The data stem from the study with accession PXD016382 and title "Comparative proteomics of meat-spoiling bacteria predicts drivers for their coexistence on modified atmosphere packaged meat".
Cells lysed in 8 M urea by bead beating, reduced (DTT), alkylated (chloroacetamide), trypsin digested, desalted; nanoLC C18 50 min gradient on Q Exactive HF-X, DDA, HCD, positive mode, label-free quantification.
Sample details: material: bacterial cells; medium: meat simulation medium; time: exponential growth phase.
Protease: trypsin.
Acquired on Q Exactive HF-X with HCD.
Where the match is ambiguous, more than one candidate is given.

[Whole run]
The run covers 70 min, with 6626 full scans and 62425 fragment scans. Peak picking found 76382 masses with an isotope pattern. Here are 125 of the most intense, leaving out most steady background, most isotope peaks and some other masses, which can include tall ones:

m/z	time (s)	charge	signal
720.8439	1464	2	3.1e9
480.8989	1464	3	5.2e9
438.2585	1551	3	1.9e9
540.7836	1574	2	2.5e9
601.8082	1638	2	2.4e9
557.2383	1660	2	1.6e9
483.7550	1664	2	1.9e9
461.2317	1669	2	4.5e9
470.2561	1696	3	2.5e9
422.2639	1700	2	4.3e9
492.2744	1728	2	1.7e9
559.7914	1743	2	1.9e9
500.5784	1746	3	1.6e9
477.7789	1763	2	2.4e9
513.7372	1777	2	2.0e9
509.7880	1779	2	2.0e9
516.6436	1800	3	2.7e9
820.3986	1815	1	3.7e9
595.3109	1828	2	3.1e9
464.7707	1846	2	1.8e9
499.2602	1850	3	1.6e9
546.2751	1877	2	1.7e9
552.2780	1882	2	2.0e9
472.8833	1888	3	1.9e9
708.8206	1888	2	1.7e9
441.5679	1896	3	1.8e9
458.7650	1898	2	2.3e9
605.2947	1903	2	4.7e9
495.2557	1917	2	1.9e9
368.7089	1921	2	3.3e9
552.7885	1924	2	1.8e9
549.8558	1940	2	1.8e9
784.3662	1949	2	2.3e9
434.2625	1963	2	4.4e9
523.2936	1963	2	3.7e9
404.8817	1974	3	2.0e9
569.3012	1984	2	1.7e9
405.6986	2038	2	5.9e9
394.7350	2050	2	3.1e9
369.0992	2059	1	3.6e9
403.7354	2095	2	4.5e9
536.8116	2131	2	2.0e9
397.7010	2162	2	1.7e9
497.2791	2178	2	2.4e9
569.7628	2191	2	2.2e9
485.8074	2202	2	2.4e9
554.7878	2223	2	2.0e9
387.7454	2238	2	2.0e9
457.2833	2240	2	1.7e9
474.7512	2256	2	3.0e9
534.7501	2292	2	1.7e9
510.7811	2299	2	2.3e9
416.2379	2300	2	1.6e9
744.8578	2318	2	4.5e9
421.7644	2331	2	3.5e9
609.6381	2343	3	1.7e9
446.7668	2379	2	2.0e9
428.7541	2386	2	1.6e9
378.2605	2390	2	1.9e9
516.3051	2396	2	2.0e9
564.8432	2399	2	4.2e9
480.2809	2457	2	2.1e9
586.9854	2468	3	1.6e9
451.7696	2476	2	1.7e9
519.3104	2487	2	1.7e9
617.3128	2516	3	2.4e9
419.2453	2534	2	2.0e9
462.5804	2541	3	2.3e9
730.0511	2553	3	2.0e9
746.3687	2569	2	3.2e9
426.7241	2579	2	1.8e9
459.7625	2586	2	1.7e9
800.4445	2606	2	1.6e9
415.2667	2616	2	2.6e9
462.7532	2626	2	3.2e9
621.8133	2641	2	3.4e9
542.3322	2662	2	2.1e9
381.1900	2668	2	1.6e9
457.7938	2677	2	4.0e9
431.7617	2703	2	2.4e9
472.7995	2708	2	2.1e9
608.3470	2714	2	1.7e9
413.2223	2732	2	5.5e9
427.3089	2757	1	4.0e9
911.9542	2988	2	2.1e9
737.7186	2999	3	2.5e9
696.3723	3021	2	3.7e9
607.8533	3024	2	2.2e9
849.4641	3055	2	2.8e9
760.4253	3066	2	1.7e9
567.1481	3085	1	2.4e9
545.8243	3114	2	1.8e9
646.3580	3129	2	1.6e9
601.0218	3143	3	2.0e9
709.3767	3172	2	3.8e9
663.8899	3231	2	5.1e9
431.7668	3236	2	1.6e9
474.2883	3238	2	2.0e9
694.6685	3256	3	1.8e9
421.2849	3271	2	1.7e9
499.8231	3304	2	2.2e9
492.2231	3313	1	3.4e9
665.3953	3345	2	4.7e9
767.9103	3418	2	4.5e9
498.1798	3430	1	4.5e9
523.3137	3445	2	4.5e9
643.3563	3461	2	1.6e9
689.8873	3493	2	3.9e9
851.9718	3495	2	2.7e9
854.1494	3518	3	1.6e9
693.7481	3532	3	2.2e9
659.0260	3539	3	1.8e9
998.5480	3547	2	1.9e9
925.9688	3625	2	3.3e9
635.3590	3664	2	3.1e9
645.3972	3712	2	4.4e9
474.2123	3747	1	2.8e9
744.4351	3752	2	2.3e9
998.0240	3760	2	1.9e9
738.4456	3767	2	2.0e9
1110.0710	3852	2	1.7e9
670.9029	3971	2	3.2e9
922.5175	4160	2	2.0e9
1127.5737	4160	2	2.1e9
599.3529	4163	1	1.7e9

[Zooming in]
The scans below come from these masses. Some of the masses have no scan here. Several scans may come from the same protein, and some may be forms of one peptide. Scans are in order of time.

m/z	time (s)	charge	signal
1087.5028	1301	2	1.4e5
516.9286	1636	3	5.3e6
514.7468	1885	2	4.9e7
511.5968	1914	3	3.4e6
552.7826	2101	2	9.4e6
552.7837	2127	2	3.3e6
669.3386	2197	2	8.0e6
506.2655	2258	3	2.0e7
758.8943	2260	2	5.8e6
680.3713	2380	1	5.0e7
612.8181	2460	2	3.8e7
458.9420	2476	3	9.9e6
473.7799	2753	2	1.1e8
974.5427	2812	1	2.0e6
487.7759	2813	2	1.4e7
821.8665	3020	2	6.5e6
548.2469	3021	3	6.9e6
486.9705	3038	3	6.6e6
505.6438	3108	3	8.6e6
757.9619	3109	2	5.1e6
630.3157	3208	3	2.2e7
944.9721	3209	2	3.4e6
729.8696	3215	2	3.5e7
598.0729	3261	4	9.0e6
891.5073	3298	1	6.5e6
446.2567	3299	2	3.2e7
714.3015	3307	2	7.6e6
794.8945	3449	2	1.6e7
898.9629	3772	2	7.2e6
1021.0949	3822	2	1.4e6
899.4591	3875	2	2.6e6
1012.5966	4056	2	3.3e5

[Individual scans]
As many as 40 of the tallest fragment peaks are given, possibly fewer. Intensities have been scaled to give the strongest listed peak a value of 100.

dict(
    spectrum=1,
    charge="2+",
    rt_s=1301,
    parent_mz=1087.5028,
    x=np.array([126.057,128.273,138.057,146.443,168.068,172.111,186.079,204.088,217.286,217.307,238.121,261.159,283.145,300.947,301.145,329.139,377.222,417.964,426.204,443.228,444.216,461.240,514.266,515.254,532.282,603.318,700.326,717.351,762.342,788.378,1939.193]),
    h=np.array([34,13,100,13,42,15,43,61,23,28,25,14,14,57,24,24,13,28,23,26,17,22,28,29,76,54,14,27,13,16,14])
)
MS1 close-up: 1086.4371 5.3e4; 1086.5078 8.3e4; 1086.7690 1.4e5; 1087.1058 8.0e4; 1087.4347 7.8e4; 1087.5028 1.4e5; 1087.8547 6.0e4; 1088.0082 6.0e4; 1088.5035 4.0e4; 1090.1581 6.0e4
Interpretation: not identified

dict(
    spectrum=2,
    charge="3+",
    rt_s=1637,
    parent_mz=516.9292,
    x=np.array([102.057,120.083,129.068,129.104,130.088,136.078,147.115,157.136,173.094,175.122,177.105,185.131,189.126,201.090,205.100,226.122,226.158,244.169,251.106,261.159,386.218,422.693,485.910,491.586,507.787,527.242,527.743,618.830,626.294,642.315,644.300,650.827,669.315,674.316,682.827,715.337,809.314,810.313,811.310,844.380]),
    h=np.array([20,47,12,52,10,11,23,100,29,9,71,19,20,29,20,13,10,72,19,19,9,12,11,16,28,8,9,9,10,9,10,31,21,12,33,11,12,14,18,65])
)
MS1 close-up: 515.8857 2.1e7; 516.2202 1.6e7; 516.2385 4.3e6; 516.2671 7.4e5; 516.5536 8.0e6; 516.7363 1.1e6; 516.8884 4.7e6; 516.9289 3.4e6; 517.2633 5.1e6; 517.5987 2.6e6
Interpretation: AINEM[Oxidation]M[Oxidation]DRPVVNK [90%]
Source protein: tRNA 5-hydroxyuridine methyltransferase (trmR, A0AAW9JVG7)
Peaks accounted for:
  130.09 y1-17
  147.12 y1
  157.14 a2
  185.13 b2
  261.16 y2
  674.32 y11-17^2+
  682.83 y11^2+

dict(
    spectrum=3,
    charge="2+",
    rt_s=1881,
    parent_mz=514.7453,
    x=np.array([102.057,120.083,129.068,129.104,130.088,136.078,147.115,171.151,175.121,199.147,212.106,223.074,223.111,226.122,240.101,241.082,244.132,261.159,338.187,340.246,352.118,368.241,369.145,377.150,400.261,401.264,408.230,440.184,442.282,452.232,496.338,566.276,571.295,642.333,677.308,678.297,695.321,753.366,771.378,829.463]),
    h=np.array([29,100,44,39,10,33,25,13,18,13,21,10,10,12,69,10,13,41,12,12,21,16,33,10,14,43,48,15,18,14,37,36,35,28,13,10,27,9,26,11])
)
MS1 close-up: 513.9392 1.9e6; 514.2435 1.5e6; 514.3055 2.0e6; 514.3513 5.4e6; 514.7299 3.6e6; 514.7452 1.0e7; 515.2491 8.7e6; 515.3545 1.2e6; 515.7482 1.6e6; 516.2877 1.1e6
Interpretation: EQEAYFNK [99%]
Source protein: Nicotinate phosphoribosyltransferase (RAK27_09005, A0AAW9K3K9)
Peaks accounted for:
  102.06 a1
  120.08 F immonium
  129.10 y1-18
  130.09 y1-17
  136.08 Y immonium
  147.12 y1
  240.10 b2-18
  241.08 b2-17
  244.13 y2-17
  261.16 y2
  369.15 b3-18
  408.23 y3
  440.18 b4-18
  571.30 y4
  642.33 y5
  753.37 y6-18
  771.38 y6

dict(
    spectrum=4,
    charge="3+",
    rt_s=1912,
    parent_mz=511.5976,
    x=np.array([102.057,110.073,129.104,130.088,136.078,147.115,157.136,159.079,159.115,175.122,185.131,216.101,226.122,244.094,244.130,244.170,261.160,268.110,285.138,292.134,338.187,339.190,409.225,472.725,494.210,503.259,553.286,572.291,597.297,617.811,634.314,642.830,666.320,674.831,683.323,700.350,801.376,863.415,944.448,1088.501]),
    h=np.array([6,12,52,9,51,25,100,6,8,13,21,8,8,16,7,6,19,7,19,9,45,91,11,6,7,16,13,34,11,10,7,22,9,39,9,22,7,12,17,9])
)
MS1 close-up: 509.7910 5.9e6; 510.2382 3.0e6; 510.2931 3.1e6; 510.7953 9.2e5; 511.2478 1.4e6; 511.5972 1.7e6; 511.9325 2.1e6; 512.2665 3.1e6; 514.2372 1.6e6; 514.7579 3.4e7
Compared with scan 2, this peptide measures about 15.99 Da lighter. Shared peaks include scan 2's b2, y1 and y2. Shifted by that mass, divided by the ion's charge: that scan's y11^2+ to 674.83.
Interpretation: AINEMM[Oxidation]DRPVVNK [50%] / AINEM[Oxidation]MDRPVVNK [35%]
These differ only in where the modification sits.
Source protein: tRNA 5-hydroxyuridine methyltransferase (trmR, A0AAW9JVG7)
Peaks accounted for (top candidate):
  102.06 E immonium
  129.10 y1-18
  130.09 y1-17
  147.12 y1
  157.14 a2
  185.13 b2
  244.13 y2-17
  261.16 y2
  553.29 y9^2+
  617.81 y10^2+
  642.83 y11-64^2+
  666.32 y11-17^2+
  674.83 y11^2+

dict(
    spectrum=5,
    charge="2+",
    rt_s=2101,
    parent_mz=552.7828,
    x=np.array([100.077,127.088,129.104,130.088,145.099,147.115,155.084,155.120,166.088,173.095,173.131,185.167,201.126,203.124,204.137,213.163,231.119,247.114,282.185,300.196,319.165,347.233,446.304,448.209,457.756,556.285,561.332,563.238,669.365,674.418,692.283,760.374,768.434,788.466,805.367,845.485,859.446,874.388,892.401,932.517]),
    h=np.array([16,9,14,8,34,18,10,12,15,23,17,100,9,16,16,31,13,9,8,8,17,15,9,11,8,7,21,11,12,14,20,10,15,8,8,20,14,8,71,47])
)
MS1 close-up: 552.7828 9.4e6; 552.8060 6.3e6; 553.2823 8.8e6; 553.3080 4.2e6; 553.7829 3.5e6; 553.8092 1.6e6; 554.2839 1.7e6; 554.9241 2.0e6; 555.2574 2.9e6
Interpretation: LVSIEDEN[Deamidated]GK [99%]
Source protein: Nicotinate phosphoribosyltransferase (RAK27_09005, A0AAW9K3K9)
Peaks accounted for:
  129.10 y1-18
  130.09 y1-17
  147.12 y1
  173.13 int. SI-28
  185.17 a2
  201.13 int. SI
  204.14 y2
  213.16 b2
  282.19 b3-18
  300.20 b3
  319.17 y3
  448.21 y4
  563.24 y5
  692.28 y6
  805.37 y7
  874.39 y8-18
  892.40 y8

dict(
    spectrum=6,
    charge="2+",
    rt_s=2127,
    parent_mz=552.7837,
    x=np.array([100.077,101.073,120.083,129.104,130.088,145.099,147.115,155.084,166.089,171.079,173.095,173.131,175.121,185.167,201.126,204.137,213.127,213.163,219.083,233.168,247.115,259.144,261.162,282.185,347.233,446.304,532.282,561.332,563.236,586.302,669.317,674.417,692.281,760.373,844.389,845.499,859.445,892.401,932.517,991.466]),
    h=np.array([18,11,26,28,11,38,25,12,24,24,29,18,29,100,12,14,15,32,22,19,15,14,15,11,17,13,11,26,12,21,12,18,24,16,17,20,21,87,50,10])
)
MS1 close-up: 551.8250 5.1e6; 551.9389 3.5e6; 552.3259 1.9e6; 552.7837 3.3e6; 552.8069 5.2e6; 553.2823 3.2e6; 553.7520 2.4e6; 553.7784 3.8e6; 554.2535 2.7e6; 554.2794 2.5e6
Same precursor as scan 5 and at about the same time. The peaks in common include that scan's b2, y1, y2, y5, y6 and y8.
Interpretation: LVSIEDEN[Deamidated]GK [95%]
Source protein: Nicotinate phosphoribosyltransferase (RAK27_09005, A0AAW9K3K9)
Peaks accounted for:
  129.10 y1-18
  130.09 y1-17
  147.12 y1
  185.17 a2
  204.14 y2
  213.16 b2
  282.19 b3-18
  563.24 y5
  692.28 y6
  892.40 y8
  991.47 y9

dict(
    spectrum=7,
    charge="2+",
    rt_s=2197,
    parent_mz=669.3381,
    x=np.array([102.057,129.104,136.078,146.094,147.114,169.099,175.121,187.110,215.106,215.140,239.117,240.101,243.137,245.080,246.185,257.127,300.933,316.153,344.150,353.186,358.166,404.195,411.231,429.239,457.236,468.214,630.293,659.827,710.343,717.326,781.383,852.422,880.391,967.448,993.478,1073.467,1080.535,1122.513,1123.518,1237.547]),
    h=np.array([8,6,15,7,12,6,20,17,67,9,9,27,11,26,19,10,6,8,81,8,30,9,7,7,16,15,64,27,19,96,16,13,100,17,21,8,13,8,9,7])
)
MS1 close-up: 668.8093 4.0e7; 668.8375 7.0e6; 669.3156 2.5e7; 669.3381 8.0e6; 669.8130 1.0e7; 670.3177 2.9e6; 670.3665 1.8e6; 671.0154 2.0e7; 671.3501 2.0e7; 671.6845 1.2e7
Interpretation: QQLDAAGYEDVK selected as M+1 [99%]
Source protein: Nicotinate phosphoribosyltransferase (RAK27_09005, A0AAW9K3K9)
Peaks accounted for:
  102.06 E immonium
  129.10 y1-18
  136.08 Y immonium
  147.11 y1
  239.12 b2-18
  240.10 b2-17
  246.19 y2
  257.13 b2
  344.15 int. EDV
  353.19 b3-17
  468.21 b4-17
  659.83 precursor-18^2+
  710.34 y6
  781.38 y7
  852.42 y8
  967.45 y9
  1073.47 b10-18
  1080.54 y10

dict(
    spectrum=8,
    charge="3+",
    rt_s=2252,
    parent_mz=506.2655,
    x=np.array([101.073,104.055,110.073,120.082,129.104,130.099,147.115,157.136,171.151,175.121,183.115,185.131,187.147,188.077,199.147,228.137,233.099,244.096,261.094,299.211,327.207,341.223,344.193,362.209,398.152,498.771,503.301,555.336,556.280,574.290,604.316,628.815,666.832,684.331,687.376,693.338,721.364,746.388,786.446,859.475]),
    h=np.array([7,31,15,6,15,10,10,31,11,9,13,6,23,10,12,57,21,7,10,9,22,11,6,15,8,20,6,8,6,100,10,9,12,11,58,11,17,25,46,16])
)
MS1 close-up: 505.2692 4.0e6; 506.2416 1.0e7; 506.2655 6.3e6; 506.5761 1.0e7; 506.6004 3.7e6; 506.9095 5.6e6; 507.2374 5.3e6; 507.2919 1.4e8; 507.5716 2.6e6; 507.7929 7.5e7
Against scan 2, the neutral mass is about 31.99 Da lighter. Recurring here: scan 2's b2 and y1. Shifted by that mass, divided by the ion's charge: scan 2's y11^2+ to 666.83.
Interpretation: AINEMMDRPVVNK [90%]
Source protein: tRNA 5-hydroxyuridine methyltransferase (trmR, A0AAW9JVG7)
Peaks accounted for:
  104.06 M immonium
  147.12 y1
  157.14 a2
  185.13 b2
  628.82 b11^2+
  666.83 y11^2+

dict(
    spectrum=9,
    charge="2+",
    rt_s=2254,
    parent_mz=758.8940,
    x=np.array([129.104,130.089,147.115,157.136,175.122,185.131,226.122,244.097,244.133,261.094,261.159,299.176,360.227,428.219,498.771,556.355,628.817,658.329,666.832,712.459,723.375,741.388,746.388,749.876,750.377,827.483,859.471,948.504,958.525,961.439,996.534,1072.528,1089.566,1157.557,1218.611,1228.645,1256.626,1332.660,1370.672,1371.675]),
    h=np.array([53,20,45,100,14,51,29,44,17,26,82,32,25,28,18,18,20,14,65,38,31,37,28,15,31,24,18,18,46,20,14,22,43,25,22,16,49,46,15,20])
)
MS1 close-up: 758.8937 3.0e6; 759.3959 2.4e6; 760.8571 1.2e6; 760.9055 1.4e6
Same neutral mass as scan 8, in a different charge state and at about the same time. The peaks in common include that scan's b2, b11^2+, y1 and y11^2+.
Interpretation: AINEMMDRPVVNK [99%]
Source protein: tRNA 5-hydroxyuridine methyltransferase (trmR, A0AAW9JVG7)
Peaks accounted for:
  129.10 y1-18
  130.09 y1-17
  147.12 y1
  157.14 a2
  185.13 b2
  244.10 int. NE
  244.13 y2-17
  261.09 int. EM
  261.16 y2
  299.18 b3
  360.23 y3
  428.22 b4
  556.36 y5
  628.82 b11^2+
  666.83 y11^2+
  712.46 y6
  723.38 y12^2+
  750.38 precursor-17^2+
  827.48 y7
  958.53 y8
  961.44 b8
  1089.57 y9
  1157.56 b10
  1218.61 y10
  1256.63 b11
  1332.66 y11
  1370.67 b12
  1371.68 b12 M+1

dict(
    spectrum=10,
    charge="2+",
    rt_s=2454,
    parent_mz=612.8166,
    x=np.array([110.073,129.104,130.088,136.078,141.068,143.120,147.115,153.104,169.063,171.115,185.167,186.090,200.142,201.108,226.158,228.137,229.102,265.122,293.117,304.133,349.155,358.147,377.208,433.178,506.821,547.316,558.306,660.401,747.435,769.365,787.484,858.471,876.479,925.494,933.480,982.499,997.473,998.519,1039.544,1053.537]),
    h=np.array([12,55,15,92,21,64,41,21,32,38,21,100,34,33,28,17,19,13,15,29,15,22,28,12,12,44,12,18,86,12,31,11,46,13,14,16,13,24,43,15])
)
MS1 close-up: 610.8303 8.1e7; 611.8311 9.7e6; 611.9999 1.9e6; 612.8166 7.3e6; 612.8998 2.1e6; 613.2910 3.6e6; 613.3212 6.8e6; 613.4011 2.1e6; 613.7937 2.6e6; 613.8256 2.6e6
Interpretation: ANYESLGLTEK [99%]
Source protein: tRNA 5-hydroxyuridine methyltransferase (trmR, A0AAW9JVG7)
Peaks accounted for:
  129.10 y1-18
  130.09 y1-17
  136.08 Y immonium
  143.12 int. LG-28
  147.12 y1
  169.06 b2-17
  171.12 int. LG
  186.09 b2
  265.12 int. YE-28
  293.12 int. YE
  349.16 b3
  377.21 y3
  547.32 y5
  660.40 y6
  747.44 y7
  858.47 y8-18
  876.48 y8
  1039.54 y9

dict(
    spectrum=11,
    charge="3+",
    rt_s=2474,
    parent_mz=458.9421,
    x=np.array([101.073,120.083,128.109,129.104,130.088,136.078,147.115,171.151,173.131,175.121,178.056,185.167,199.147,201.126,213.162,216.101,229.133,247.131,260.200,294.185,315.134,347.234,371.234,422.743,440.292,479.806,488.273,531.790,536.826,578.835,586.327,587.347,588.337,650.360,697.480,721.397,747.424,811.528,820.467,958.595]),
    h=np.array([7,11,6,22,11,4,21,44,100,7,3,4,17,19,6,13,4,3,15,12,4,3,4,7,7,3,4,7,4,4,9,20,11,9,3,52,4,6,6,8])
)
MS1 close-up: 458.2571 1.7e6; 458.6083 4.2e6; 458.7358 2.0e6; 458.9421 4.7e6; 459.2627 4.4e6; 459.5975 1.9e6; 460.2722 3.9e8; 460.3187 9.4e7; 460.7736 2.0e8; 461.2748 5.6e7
Interpretation: TVTNFNARPLLK selected as M+1 [99%]
Source protein: Nicotinate phosphoribosyltransferase (RAK27_09005, A0AAW9K3K9)
Peaks accounted for:
  120.08 F immonium
  129.10 y1-18
  130.09 y1-17
  147.12 y1
  173.13 a2
  201.13 b2
  216.10 int. TN
  260.20 y2
  479.81 y8^2+
  536.83 y9^2+
  578.84 y10-17^2+
  587.35 y10^2+
  697.48 y6
  811.53 y7
  958.60 y8

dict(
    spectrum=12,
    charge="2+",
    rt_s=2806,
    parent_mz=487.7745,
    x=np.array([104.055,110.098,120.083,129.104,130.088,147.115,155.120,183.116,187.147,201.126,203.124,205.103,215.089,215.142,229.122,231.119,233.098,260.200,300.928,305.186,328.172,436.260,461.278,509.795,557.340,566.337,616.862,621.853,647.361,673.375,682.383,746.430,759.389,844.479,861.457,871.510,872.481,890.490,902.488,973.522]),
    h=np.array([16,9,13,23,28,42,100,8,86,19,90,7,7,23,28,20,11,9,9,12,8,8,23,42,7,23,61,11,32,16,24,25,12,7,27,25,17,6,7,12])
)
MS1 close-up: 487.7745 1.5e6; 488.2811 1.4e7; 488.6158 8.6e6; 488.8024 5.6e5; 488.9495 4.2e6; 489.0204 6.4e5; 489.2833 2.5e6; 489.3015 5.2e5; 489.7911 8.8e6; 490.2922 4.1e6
Interpretation: IDVWGVGTK [99%]
Source protein: Nicotinate phosphoribosyltransferase (RAK27_09005, A0AAW9K3K9)
Peaks accounted for:
  129.10 y1-18
  130.09 y1-17
  147.12 y1
  201.13 a2
  229.12 b2
  305.19 y3
  461.28 y5
  647.36 y6
  746.43 y7
  861.46 y8

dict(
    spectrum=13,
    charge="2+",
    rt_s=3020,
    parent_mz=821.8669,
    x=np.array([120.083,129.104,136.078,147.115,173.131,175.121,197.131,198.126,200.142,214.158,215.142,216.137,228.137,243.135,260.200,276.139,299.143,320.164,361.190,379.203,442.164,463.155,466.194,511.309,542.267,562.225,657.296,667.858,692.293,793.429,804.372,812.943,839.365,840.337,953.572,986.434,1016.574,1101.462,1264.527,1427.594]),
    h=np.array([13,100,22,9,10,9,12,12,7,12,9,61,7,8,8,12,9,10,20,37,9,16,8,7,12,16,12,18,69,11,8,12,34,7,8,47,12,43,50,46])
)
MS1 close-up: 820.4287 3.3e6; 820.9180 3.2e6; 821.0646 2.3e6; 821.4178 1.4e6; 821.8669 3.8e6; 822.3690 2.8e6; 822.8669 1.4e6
Interpretation: SKYYDFFPEC[Carbamidomethyl]MR [99%]
Source protein: tRNA 5-hydroxyuridine methyltransferase (trmR, A0AAW9JVG7)
Peaks accounted for:
  120.08 F immonium
  136.08 Y immonium
  175.12 y1
  198.13 b2-18
  216.14 b2
  361.19 b3-18
  379.20 b3
  442.16 int. YYD
  466.19 y3
  542.27 b4
  657.30 b5
  692.29 y5
  804.37 b6
  839.37 y6
  986.43 y7
  1101.46 y8
  1264.53 y9
  1427.59 y10

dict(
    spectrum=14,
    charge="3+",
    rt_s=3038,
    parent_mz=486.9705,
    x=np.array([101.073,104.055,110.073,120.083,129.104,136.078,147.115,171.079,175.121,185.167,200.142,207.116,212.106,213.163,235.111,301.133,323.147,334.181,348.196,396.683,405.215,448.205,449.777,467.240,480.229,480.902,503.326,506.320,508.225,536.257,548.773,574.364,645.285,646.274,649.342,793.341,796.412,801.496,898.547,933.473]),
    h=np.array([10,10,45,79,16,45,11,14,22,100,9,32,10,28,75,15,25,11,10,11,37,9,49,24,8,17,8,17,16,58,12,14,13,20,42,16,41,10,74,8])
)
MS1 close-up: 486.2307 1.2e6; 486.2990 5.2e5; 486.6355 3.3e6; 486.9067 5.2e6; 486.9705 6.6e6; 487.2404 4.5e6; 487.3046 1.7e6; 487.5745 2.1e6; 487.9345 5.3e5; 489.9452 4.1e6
Interpretation: LVYALPNLAEVKK selected as M+1 [99%]
Source protein: Nicotinate phosphoribosyltransferase (RAK27_09005, A0AAW9K3K9)
Peaks accounted for:
  129.10 y1-18
  136.08 Y immonium
  147.12 y1
  185.17 a2
  213.16 b2
  334.18 int. VYA
  348.20 int. YAL
  449.78 y8^2+
  503.33 y4
  506.32 y9^2+
  574.36 y5
  801.50 y7
  898.55 y8

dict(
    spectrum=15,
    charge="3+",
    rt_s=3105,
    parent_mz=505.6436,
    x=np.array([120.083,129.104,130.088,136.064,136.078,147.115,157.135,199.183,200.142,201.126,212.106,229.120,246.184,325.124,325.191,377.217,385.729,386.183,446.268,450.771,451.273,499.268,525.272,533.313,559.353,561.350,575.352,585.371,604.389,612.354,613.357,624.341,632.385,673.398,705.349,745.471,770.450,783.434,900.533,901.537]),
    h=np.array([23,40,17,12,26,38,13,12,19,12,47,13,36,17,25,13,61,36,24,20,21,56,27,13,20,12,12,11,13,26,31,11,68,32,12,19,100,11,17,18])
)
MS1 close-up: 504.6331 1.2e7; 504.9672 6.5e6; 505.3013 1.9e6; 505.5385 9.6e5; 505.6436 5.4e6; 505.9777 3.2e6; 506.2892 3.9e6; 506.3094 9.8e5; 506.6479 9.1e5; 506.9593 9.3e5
Interpretation: GKLVYALPNLAEVK [99%]
Source protein: Nicotinate phosphoribosyltransferase (RAK27_09005, A0AAW9K3K9)
Peaks accounted for:
  129.10 y1-18
  130.09 y1-17
  136.08 Y immonium
  147.12 y1
  201.13 int. EV-28
  212.11 int. PN
  229.12 int. EV
  246.18 y2
  325.19 int. LPN
  377.22 y7-17^2+
  385.73 y7^2+
  446.27 y4
  525.27 int. PNLAE
  559.35 y5
  561.35 b5
  604.39 a6
  624.34 int. PNLAEV
  632.39 b6
  673.40 y6
  745.47 b7
  770.45 y7

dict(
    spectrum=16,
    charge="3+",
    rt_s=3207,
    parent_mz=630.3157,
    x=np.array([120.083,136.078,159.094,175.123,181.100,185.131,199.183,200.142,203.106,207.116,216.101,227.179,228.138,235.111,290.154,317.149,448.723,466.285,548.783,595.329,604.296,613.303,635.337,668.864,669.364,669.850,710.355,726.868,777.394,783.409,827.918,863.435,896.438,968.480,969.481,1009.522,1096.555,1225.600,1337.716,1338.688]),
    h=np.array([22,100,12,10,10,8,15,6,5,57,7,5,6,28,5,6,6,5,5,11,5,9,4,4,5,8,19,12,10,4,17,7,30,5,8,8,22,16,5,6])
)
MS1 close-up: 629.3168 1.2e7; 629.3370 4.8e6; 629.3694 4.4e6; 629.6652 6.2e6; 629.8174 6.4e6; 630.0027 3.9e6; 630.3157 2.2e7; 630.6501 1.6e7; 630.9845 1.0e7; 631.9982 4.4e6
Interpretation: YATTNLESLWDEYKR [99%]
Source protein: Nicotinate phosphoribosyltransferase (RAK27_09005, A0AAW9K3K9)
Peaks accounted for:
  136.08 Y immonium
  159.09 W immonium
  175.12 y1
  200.14 int. NL-28
  203.11 int. TT
  207.12 a2
  216.10 int. TN
  228.14 int. NL
  235.11 b2
  317.15 int. TTN
  448.72 y6^2+
  466.29 y3
  548.78 y8^2+
  595.33 y4
  604.30 y9-18^2+
  613.30 y9^2+
  669.85 y10^2+
  710.36 y5
  726.87 y11^2+
  777.39 y12^2+
  827.92 y13^2+
  863.44 y14^2+
  896.44 y6
  1009.52 y7
  1096.56 y8
  1225.60 y9
  1338.69 y10

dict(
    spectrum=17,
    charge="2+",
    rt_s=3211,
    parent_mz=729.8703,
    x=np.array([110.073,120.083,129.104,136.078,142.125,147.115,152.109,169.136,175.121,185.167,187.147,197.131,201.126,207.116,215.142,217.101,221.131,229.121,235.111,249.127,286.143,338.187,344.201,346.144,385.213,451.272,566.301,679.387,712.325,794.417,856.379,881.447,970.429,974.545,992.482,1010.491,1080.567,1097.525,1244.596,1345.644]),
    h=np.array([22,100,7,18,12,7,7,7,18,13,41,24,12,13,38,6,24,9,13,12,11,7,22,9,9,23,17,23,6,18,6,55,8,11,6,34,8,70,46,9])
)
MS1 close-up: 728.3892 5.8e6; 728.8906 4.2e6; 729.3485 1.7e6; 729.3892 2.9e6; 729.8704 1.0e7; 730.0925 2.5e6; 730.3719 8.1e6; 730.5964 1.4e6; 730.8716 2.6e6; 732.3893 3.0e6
Interpretation: LTFSESDIDYLR [99%]
Source protein: Nicotinate phosphoribosyltransferase (RAK27_09005, A0AAW9K3K9)
Peaks accounted for:
  120.08 F immonium
  136.08 Y immonium
  175.12 y1
  187.15 a2
  197.13 b2-18
  201.13 int. DI-28
  207.12 int. FS-28
  215.14 b2
  217.10 int. FS-18
  221.13 int. TF-28
  229.12 int. DI
  235.11 int. FS
  249.13 int. TF
  344.20 b3-18
  451.27 y3
  566.30 y4
  679.39 y5
  794.42 y6
  881.45 y7
  992.48 y8-18
  1010.49 y8
  1097.53 y9
  1244.60 y10
  1345.64 y11

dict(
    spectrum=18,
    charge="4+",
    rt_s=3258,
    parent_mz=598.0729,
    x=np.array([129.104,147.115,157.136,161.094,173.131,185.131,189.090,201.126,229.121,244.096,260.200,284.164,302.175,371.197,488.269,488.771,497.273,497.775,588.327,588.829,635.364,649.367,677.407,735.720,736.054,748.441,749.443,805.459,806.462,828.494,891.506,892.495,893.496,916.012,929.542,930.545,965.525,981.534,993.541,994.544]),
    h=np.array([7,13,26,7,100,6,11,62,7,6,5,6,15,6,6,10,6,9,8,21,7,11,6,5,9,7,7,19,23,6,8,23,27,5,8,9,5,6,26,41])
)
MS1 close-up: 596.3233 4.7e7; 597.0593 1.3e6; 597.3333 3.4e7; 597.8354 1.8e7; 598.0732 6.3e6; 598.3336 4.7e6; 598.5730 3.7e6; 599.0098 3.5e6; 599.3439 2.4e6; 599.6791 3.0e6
Interpretation: AINEMMDRPVVNKDVLEFIR [90%]
Source protein: tRNA 5-hydroxyuridine methyltransferase (trmR, A0AAW9JVG7)
Peaks accounted for:
  157.14 a2
  185.13 b2
  677.41 y5
  735.72 y18^3+
  736.05 y18^3+ M+1
  891.51 y7
  916.01 y15^2+
  981.53 y16^2+

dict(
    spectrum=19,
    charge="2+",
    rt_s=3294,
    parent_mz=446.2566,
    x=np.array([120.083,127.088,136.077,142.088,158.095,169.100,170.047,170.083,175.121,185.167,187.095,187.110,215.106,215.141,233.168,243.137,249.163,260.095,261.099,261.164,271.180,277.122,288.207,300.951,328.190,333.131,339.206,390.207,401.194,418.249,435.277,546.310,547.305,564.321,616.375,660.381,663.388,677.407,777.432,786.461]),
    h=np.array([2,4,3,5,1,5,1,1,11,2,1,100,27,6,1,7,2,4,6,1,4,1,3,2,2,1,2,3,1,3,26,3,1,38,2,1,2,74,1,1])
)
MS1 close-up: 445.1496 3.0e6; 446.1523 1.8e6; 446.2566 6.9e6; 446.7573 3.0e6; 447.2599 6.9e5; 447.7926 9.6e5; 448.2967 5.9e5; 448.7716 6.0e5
Interpretation: DVLEFIR [99%]
Source protein: tRNA 5-hydroxyuridine methyltransferase (trmR, A0AAW9JVG7)
Peaks accounted for:
  120.08 F immonium
  158.10 y1-17
  175.12 y1
  187.11 a2
  215.11 b2
  215.14 int. LE-28
  233.17 int. FI-28
  243.14 int. LE
  261.16 int. FI
  271.18 y2-17
  277.12 int. EF
  288.21 y2
  328.19 b3
  339.21 y5^2+
  390.21 int. LEF
  418.25 y3-17
  435.28 y3
  546.31 y4-18
  564.32 y4
  660.38 y5-17
  677.41 y5

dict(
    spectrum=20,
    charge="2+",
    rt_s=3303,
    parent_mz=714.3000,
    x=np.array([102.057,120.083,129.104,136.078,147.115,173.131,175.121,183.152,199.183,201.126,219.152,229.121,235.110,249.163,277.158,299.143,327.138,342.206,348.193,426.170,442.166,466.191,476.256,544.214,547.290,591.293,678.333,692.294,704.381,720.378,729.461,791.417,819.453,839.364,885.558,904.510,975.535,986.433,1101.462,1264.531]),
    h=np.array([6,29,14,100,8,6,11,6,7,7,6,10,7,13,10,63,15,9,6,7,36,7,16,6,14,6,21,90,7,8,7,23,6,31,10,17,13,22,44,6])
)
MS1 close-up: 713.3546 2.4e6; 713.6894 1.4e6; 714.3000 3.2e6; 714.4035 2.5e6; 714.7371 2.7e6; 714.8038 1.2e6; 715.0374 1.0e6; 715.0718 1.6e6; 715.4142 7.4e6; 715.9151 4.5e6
Compared with scan 13, the neutral mass is about 215.13 Da lighter. Recurring here: scan 13's y1, y3, y5, y6, y7, y8 and y9. Moved by the same mass: that scan's b4 to 327.14 (b2 here), b5 to 442.17 (b3 here).
Interpretation: YYDFFPEC[Carbamidomethyl]MR [99%]
Source protein: tRNA 5-hydroxyuridine methyltransferase (trmR, A0AAW9JVG7)
Peaks accounted for:
  102.06 E immonium
  120.08 F immonium
  136.08 Y immonium
  175.12 y1
  299.14 a2
  327.14 b2
  426.17 int. YDF
  442.17 b3
  466.19 y3
  692.29 y5
  839.36 y6
  986.43 y7
  1101.46 y8
  1264.53 y9

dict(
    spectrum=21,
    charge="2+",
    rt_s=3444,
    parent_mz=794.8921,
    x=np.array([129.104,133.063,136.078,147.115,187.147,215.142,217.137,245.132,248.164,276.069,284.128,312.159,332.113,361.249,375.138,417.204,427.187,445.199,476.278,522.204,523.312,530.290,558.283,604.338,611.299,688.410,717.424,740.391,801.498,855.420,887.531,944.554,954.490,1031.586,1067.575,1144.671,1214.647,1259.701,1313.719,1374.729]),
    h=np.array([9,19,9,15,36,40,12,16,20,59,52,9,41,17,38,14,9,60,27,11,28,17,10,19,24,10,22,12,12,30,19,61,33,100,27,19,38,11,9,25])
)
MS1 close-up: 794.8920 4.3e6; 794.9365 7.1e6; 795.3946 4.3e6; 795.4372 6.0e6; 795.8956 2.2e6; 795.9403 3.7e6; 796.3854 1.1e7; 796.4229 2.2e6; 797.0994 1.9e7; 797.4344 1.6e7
Interpretation: DC[Carbamidomethyl]VFLVDTYDTLK [99%]
Source protein: Nicotinate phosphoribosyltransferase (RAK27_09005, A0AAW9K3K9)
Peaks accounted for:
  129.10 y1-18
  136.08 Y immonium
  147.12 y1
  276.07 b2
  361.25 y3
  375.14 b3
  476.28 y4
  522.20 b4
  740.39 y6
  855.42 y7
  954.49 y8
  1067.58 y9
  1214.65 y10
  1313.72 y11
Probable second peptide in the scan: ITDDLSGGLLQDITK (2+), giving b2 215.14, y2 248.16, b4 445.20, b5 558.28, y5 604.34, y6 717.42, y8 887.53, y9 944.55, y10 1031.59, y11 1144.67, y12 1259.70, y13 1374.73

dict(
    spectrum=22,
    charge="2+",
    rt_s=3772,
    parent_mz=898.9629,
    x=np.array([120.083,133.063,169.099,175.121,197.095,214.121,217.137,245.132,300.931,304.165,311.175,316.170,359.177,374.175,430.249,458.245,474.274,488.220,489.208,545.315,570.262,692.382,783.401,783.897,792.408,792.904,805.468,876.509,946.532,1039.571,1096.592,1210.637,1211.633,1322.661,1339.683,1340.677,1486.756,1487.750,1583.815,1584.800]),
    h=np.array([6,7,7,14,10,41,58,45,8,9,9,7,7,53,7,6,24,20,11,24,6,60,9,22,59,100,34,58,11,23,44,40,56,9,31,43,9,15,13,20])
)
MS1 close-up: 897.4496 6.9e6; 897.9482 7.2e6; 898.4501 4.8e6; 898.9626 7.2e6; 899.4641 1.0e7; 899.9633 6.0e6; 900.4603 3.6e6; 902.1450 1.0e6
Interpretation: VNPFENGYAIFAGLER [99%]
Source protein: Nicotinate phosphoribosyltransferase (RAK27_09005, A0AAW9K3K9)
Peaks accounted for:
  120.08 F immonium
  175.12 y1
  197.10 b2-17
  214.12 b2
  217.14 int. PF-28
  245.13 int. PF
  304.17 y2
  311.18 b3
  359.18 int. NPF
  374.18 int. PFE
  430.25 a4
  458.25 b4
  474.27 y4
  488.22 int. NPFE
  545.32 y5
  570.26 b5-17
  692.38 y6
  783.40 y14-18^2+
  783.90 y14-17^2+
  792.41 y14^2+
  792.90 y14^2+ M+1
  805.47 y7
  876.51 y8
  1039.57 y9
  1096.59 y10
  1210.64 y11
  1211.63 y11 M+1
  1322.66 y12-17
  1339.68 y12
  1340.68 y12 M+1
  1486.76 y13
  1487.75 y13 M+1
  1583.82 y14

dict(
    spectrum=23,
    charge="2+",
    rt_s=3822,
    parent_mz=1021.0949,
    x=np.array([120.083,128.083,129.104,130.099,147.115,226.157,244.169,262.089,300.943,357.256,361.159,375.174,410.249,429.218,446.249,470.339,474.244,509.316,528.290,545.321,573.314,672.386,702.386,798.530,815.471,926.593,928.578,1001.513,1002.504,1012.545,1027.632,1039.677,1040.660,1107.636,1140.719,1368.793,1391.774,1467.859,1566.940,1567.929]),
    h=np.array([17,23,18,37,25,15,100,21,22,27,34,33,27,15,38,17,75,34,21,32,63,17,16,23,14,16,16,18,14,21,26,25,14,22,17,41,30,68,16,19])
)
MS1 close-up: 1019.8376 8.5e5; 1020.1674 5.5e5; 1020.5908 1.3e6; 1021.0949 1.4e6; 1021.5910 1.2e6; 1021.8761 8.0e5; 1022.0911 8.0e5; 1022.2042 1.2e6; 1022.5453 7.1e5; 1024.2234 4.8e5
Interpretation: VGGM[Oxidation]LVVDDVLQGGTILLPK selected as M+1 [90%]
Source protein: tRNA 5-hydroxyuridine methyltransferase (trmR, A0AAW9JVG7)
Peaks accounted for:
  129.10 a2
  147.12 y1
  226.16 y2-18
  244.17 y2
  262.09 int. GGM[Oxidation]
  357.26 y3
  361.16 b4
  375.17 int. GGM[Oxidation]L
  410.25 b5-64
  446.25 a5
  470.34 y4
  474.24 b5
  509.32 b6-64
  545.32 a6
  573.31 b6
  672.39 b7
  1001.51 b10
  1368.79 y13
  1467.86 y14
  1566.94 y15

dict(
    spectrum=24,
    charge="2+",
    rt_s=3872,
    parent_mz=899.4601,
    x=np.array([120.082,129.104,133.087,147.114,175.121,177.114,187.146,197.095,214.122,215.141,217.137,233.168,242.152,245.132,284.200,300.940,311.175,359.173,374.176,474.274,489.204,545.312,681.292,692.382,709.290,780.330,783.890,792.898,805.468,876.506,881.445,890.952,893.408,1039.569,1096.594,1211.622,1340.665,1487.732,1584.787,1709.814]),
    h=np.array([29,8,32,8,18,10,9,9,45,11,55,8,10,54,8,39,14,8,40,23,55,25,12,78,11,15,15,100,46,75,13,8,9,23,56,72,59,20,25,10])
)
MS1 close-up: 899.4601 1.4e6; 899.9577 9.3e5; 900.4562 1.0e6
Compared with scan 22, this peptide measures about 0.99 Da heavier. Recurring here: scan 22's y1, y4, y5, y6, y7, y8, y9 and y10. Shifted by that mass, divided by the ion's charge: that scan's y11 to 1211.62, y12 to 1340.67, y13 to 1487.73, y14 to 1584.79, y14^2+ to 792.90.
Interpretation: VNPFEN[Deamidated]GYAIFAGLER [99%]
Source protein: Nicotinate phosphoribosyltransferase (RAK27_09005, A0AAW9K3K9)
Peaks accounted for:
  120.08 F immonium
  175.12 y1
  197.10 b2-17
  214.12 b2
  217.14 int. PF-28
  242.15 int. AGL
  245.13 int. PF
  311.18 b3
  359.17 int. NPF
  374.18 int. PFE
  474.27 y4
  489.20 int. PFEN[Deamidated]
  545.31 y5
  692.38 y6
  709.29 int. PFEN[Deamidated]GY
  783.89 y14-18^2+
  792.90 y14^2+
  805.47 y7
  876.51 y8
  890.95 precursor-17^2+
  1039.57 y9
  1096.59 y10
  1211.62 y11
  1340.67 y12
  1487.73 y13
  1584.79 y14

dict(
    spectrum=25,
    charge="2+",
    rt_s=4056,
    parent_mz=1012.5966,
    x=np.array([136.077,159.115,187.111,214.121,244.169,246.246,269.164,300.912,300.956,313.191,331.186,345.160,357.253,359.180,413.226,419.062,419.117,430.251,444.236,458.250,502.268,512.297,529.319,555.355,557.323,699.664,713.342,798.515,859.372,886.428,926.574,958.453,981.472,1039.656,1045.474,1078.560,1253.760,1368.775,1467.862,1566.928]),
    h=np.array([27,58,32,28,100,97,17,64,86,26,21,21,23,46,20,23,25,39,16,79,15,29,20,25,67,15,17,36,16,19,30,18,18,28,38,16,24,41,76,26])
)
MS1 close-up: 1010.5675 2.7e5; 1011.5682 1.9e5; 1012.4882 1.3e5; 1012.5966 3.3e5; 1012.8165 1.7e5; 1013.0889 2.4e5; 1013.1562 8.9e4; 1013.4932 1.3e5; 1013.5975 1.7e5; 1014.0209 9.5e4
Interpretation: VGGMLVVDDVLQGGTILLPK [90%]
Source protein: tRNA 5-hydroxyuridine methyltransferase (trmR, A0AAW9JVG7)
Peaks accounted for:
  214.12 b3
  244.17 y2
  345.16 b4
  357.25 y3
  359.18 int. GGML
  430.25 a5
  458.25 b5
  529.32 a6
  557.32 b6
  798.52 y8
  886.43 b9
  926.57 y9
  1039.66 y10
  1253.76 y12
  1368.78 y13
  1467.86 y14
  1566.93 y15

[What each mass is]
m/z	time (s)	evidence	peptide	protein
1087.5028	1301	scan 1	not assigned	-
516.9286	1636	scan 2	AINEM[Oxidation]M[Oxidation]DRPVVNK	trmR
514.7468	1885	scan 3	EQEAYFNK	Nicotinate phosphoribosyltransferase (A0AAW9K3K9)
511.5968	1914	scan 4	AINEMM[Oxidation]DRPVVNK (site uncertain)	trmR
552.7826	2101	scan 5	LVSIEDEN[Deamidated]GK	Nicotinate phosphoribosyltransferase (A0AAW9K3K9)
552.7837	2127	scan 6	LVSIEDEN[Deamidated]GK	Nicotinate phosphoribosyltransferase (A0AAW9K3K9)
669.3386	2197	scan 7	QQLDAAGYEDVK selected as M+1	Nicotinate phosphoribosyltransferase (A0AAW9K3K9)
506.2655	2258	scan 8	AINEMMDRPVVNK	trmR
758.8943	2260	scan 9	AINEMMDRPVVNK	trmR
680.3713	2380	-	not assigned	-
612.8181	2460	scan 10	ANYESLGLTEK	trmR
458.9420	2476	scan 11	TVTNFNARPLLK selected as M+1	Nicotinate phosphoribosyltransferase (A0AAW9K3K9)
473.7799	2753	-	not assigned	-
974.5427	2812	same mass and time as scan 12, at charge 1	IDVWGVGTK	Nicotinate phosphoribosyltransferase (A0AAW9K3K9)
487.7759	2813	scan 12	IDVWGVGTK	Nicotinate phosphoribosyltransferase (A0AAW9K3K9)
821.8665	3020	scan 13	SKYYDFFPEC[Carbamidomethyl]MR	trmR
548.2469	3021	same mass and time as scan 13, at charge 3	SKYYDFFPEC[Carbamidomethyl]MR	trmR
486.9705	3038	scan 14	LVYALPNLAEVKK selected as M+1	Nicotinate phosphoribosyltransferase (A0AAW9K3K9)
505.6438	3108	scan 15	GKLVYALPNLAEVK	Nicotinate phosphoribosyltransferase (A0AAW9K3K9)
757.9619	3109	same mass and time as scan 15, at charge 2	GKLVYALPNLAEVK	Nicotinate phosphoribosyltransferase (A0AAW9K3K9)
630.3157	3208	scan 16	YATTNLESLWDEYKR	Nicotinate phosphoribosyltransferase (A0AAW9K3K9)
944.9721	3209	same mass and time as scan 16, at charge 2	YATTNLESLWDEYKR	Nicotinate phosphoribosyltransferase (A0AAW9K3K9)
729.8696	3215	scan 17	LTFSESDIDYLR	Nicotinate phosphoribosyltransferase (A0AAW9K3K9)
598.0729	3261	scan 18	AINEMMDRPVVNKDVLEFIR	trmR
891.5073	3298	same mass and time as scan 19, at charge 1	DVLEFIR	trmR
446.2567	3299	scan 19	DVLEFIR	trmR
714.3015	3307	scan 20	YYDFFPEC[Carbamidomethyl]MR	trmR
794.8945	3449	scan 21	DC[Carbamidomethyl]VFLVDTYDTLK	Nicotinate phosphoribosyltransferase (A0AAW9K3K9)
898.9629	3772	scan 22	VNPFENGYAIFAGLER	Nicotinate phosphoribosyltransferase (A0AAW9K3K9)
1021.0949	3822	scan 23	VGGM[Oxidation]LVVDDVLQGGTILLPK selected as M+1	trmR
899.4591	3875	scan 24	VNPFEN[Deamidated]GYAIFAGLER	Nicotinate phosphoribosyltransferase (A0AAW9K3K9)
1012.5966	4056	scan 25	VGGMLVVDDVLQGGTILLPK	trmR

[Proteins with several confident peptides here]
- Scans 2, 4, 8, 9, 10, 13, 18, 19, 20, 23 and 25: 7 peptides of tRNA 5-hydroxyuridine methyltransferase (trmR, A0AAW9JVG7). These scans cover residues 2-21, 105-115, 144-155 and 159-178 of its 236 residues.
- Scans 3, 5, 6, 7, 11, 12, 14, 15, 16, 17, 21, 22 and 24: 11 peptides of Nicotinate phosphoribosyltransferase (RAK27_09005, A0AAW9K3K9). These scans cover residues 43-58, 66-77, 227-239, 277-288, 310-318, 334-343, 407-418, 424-453 and 485-492 of its 492 residues.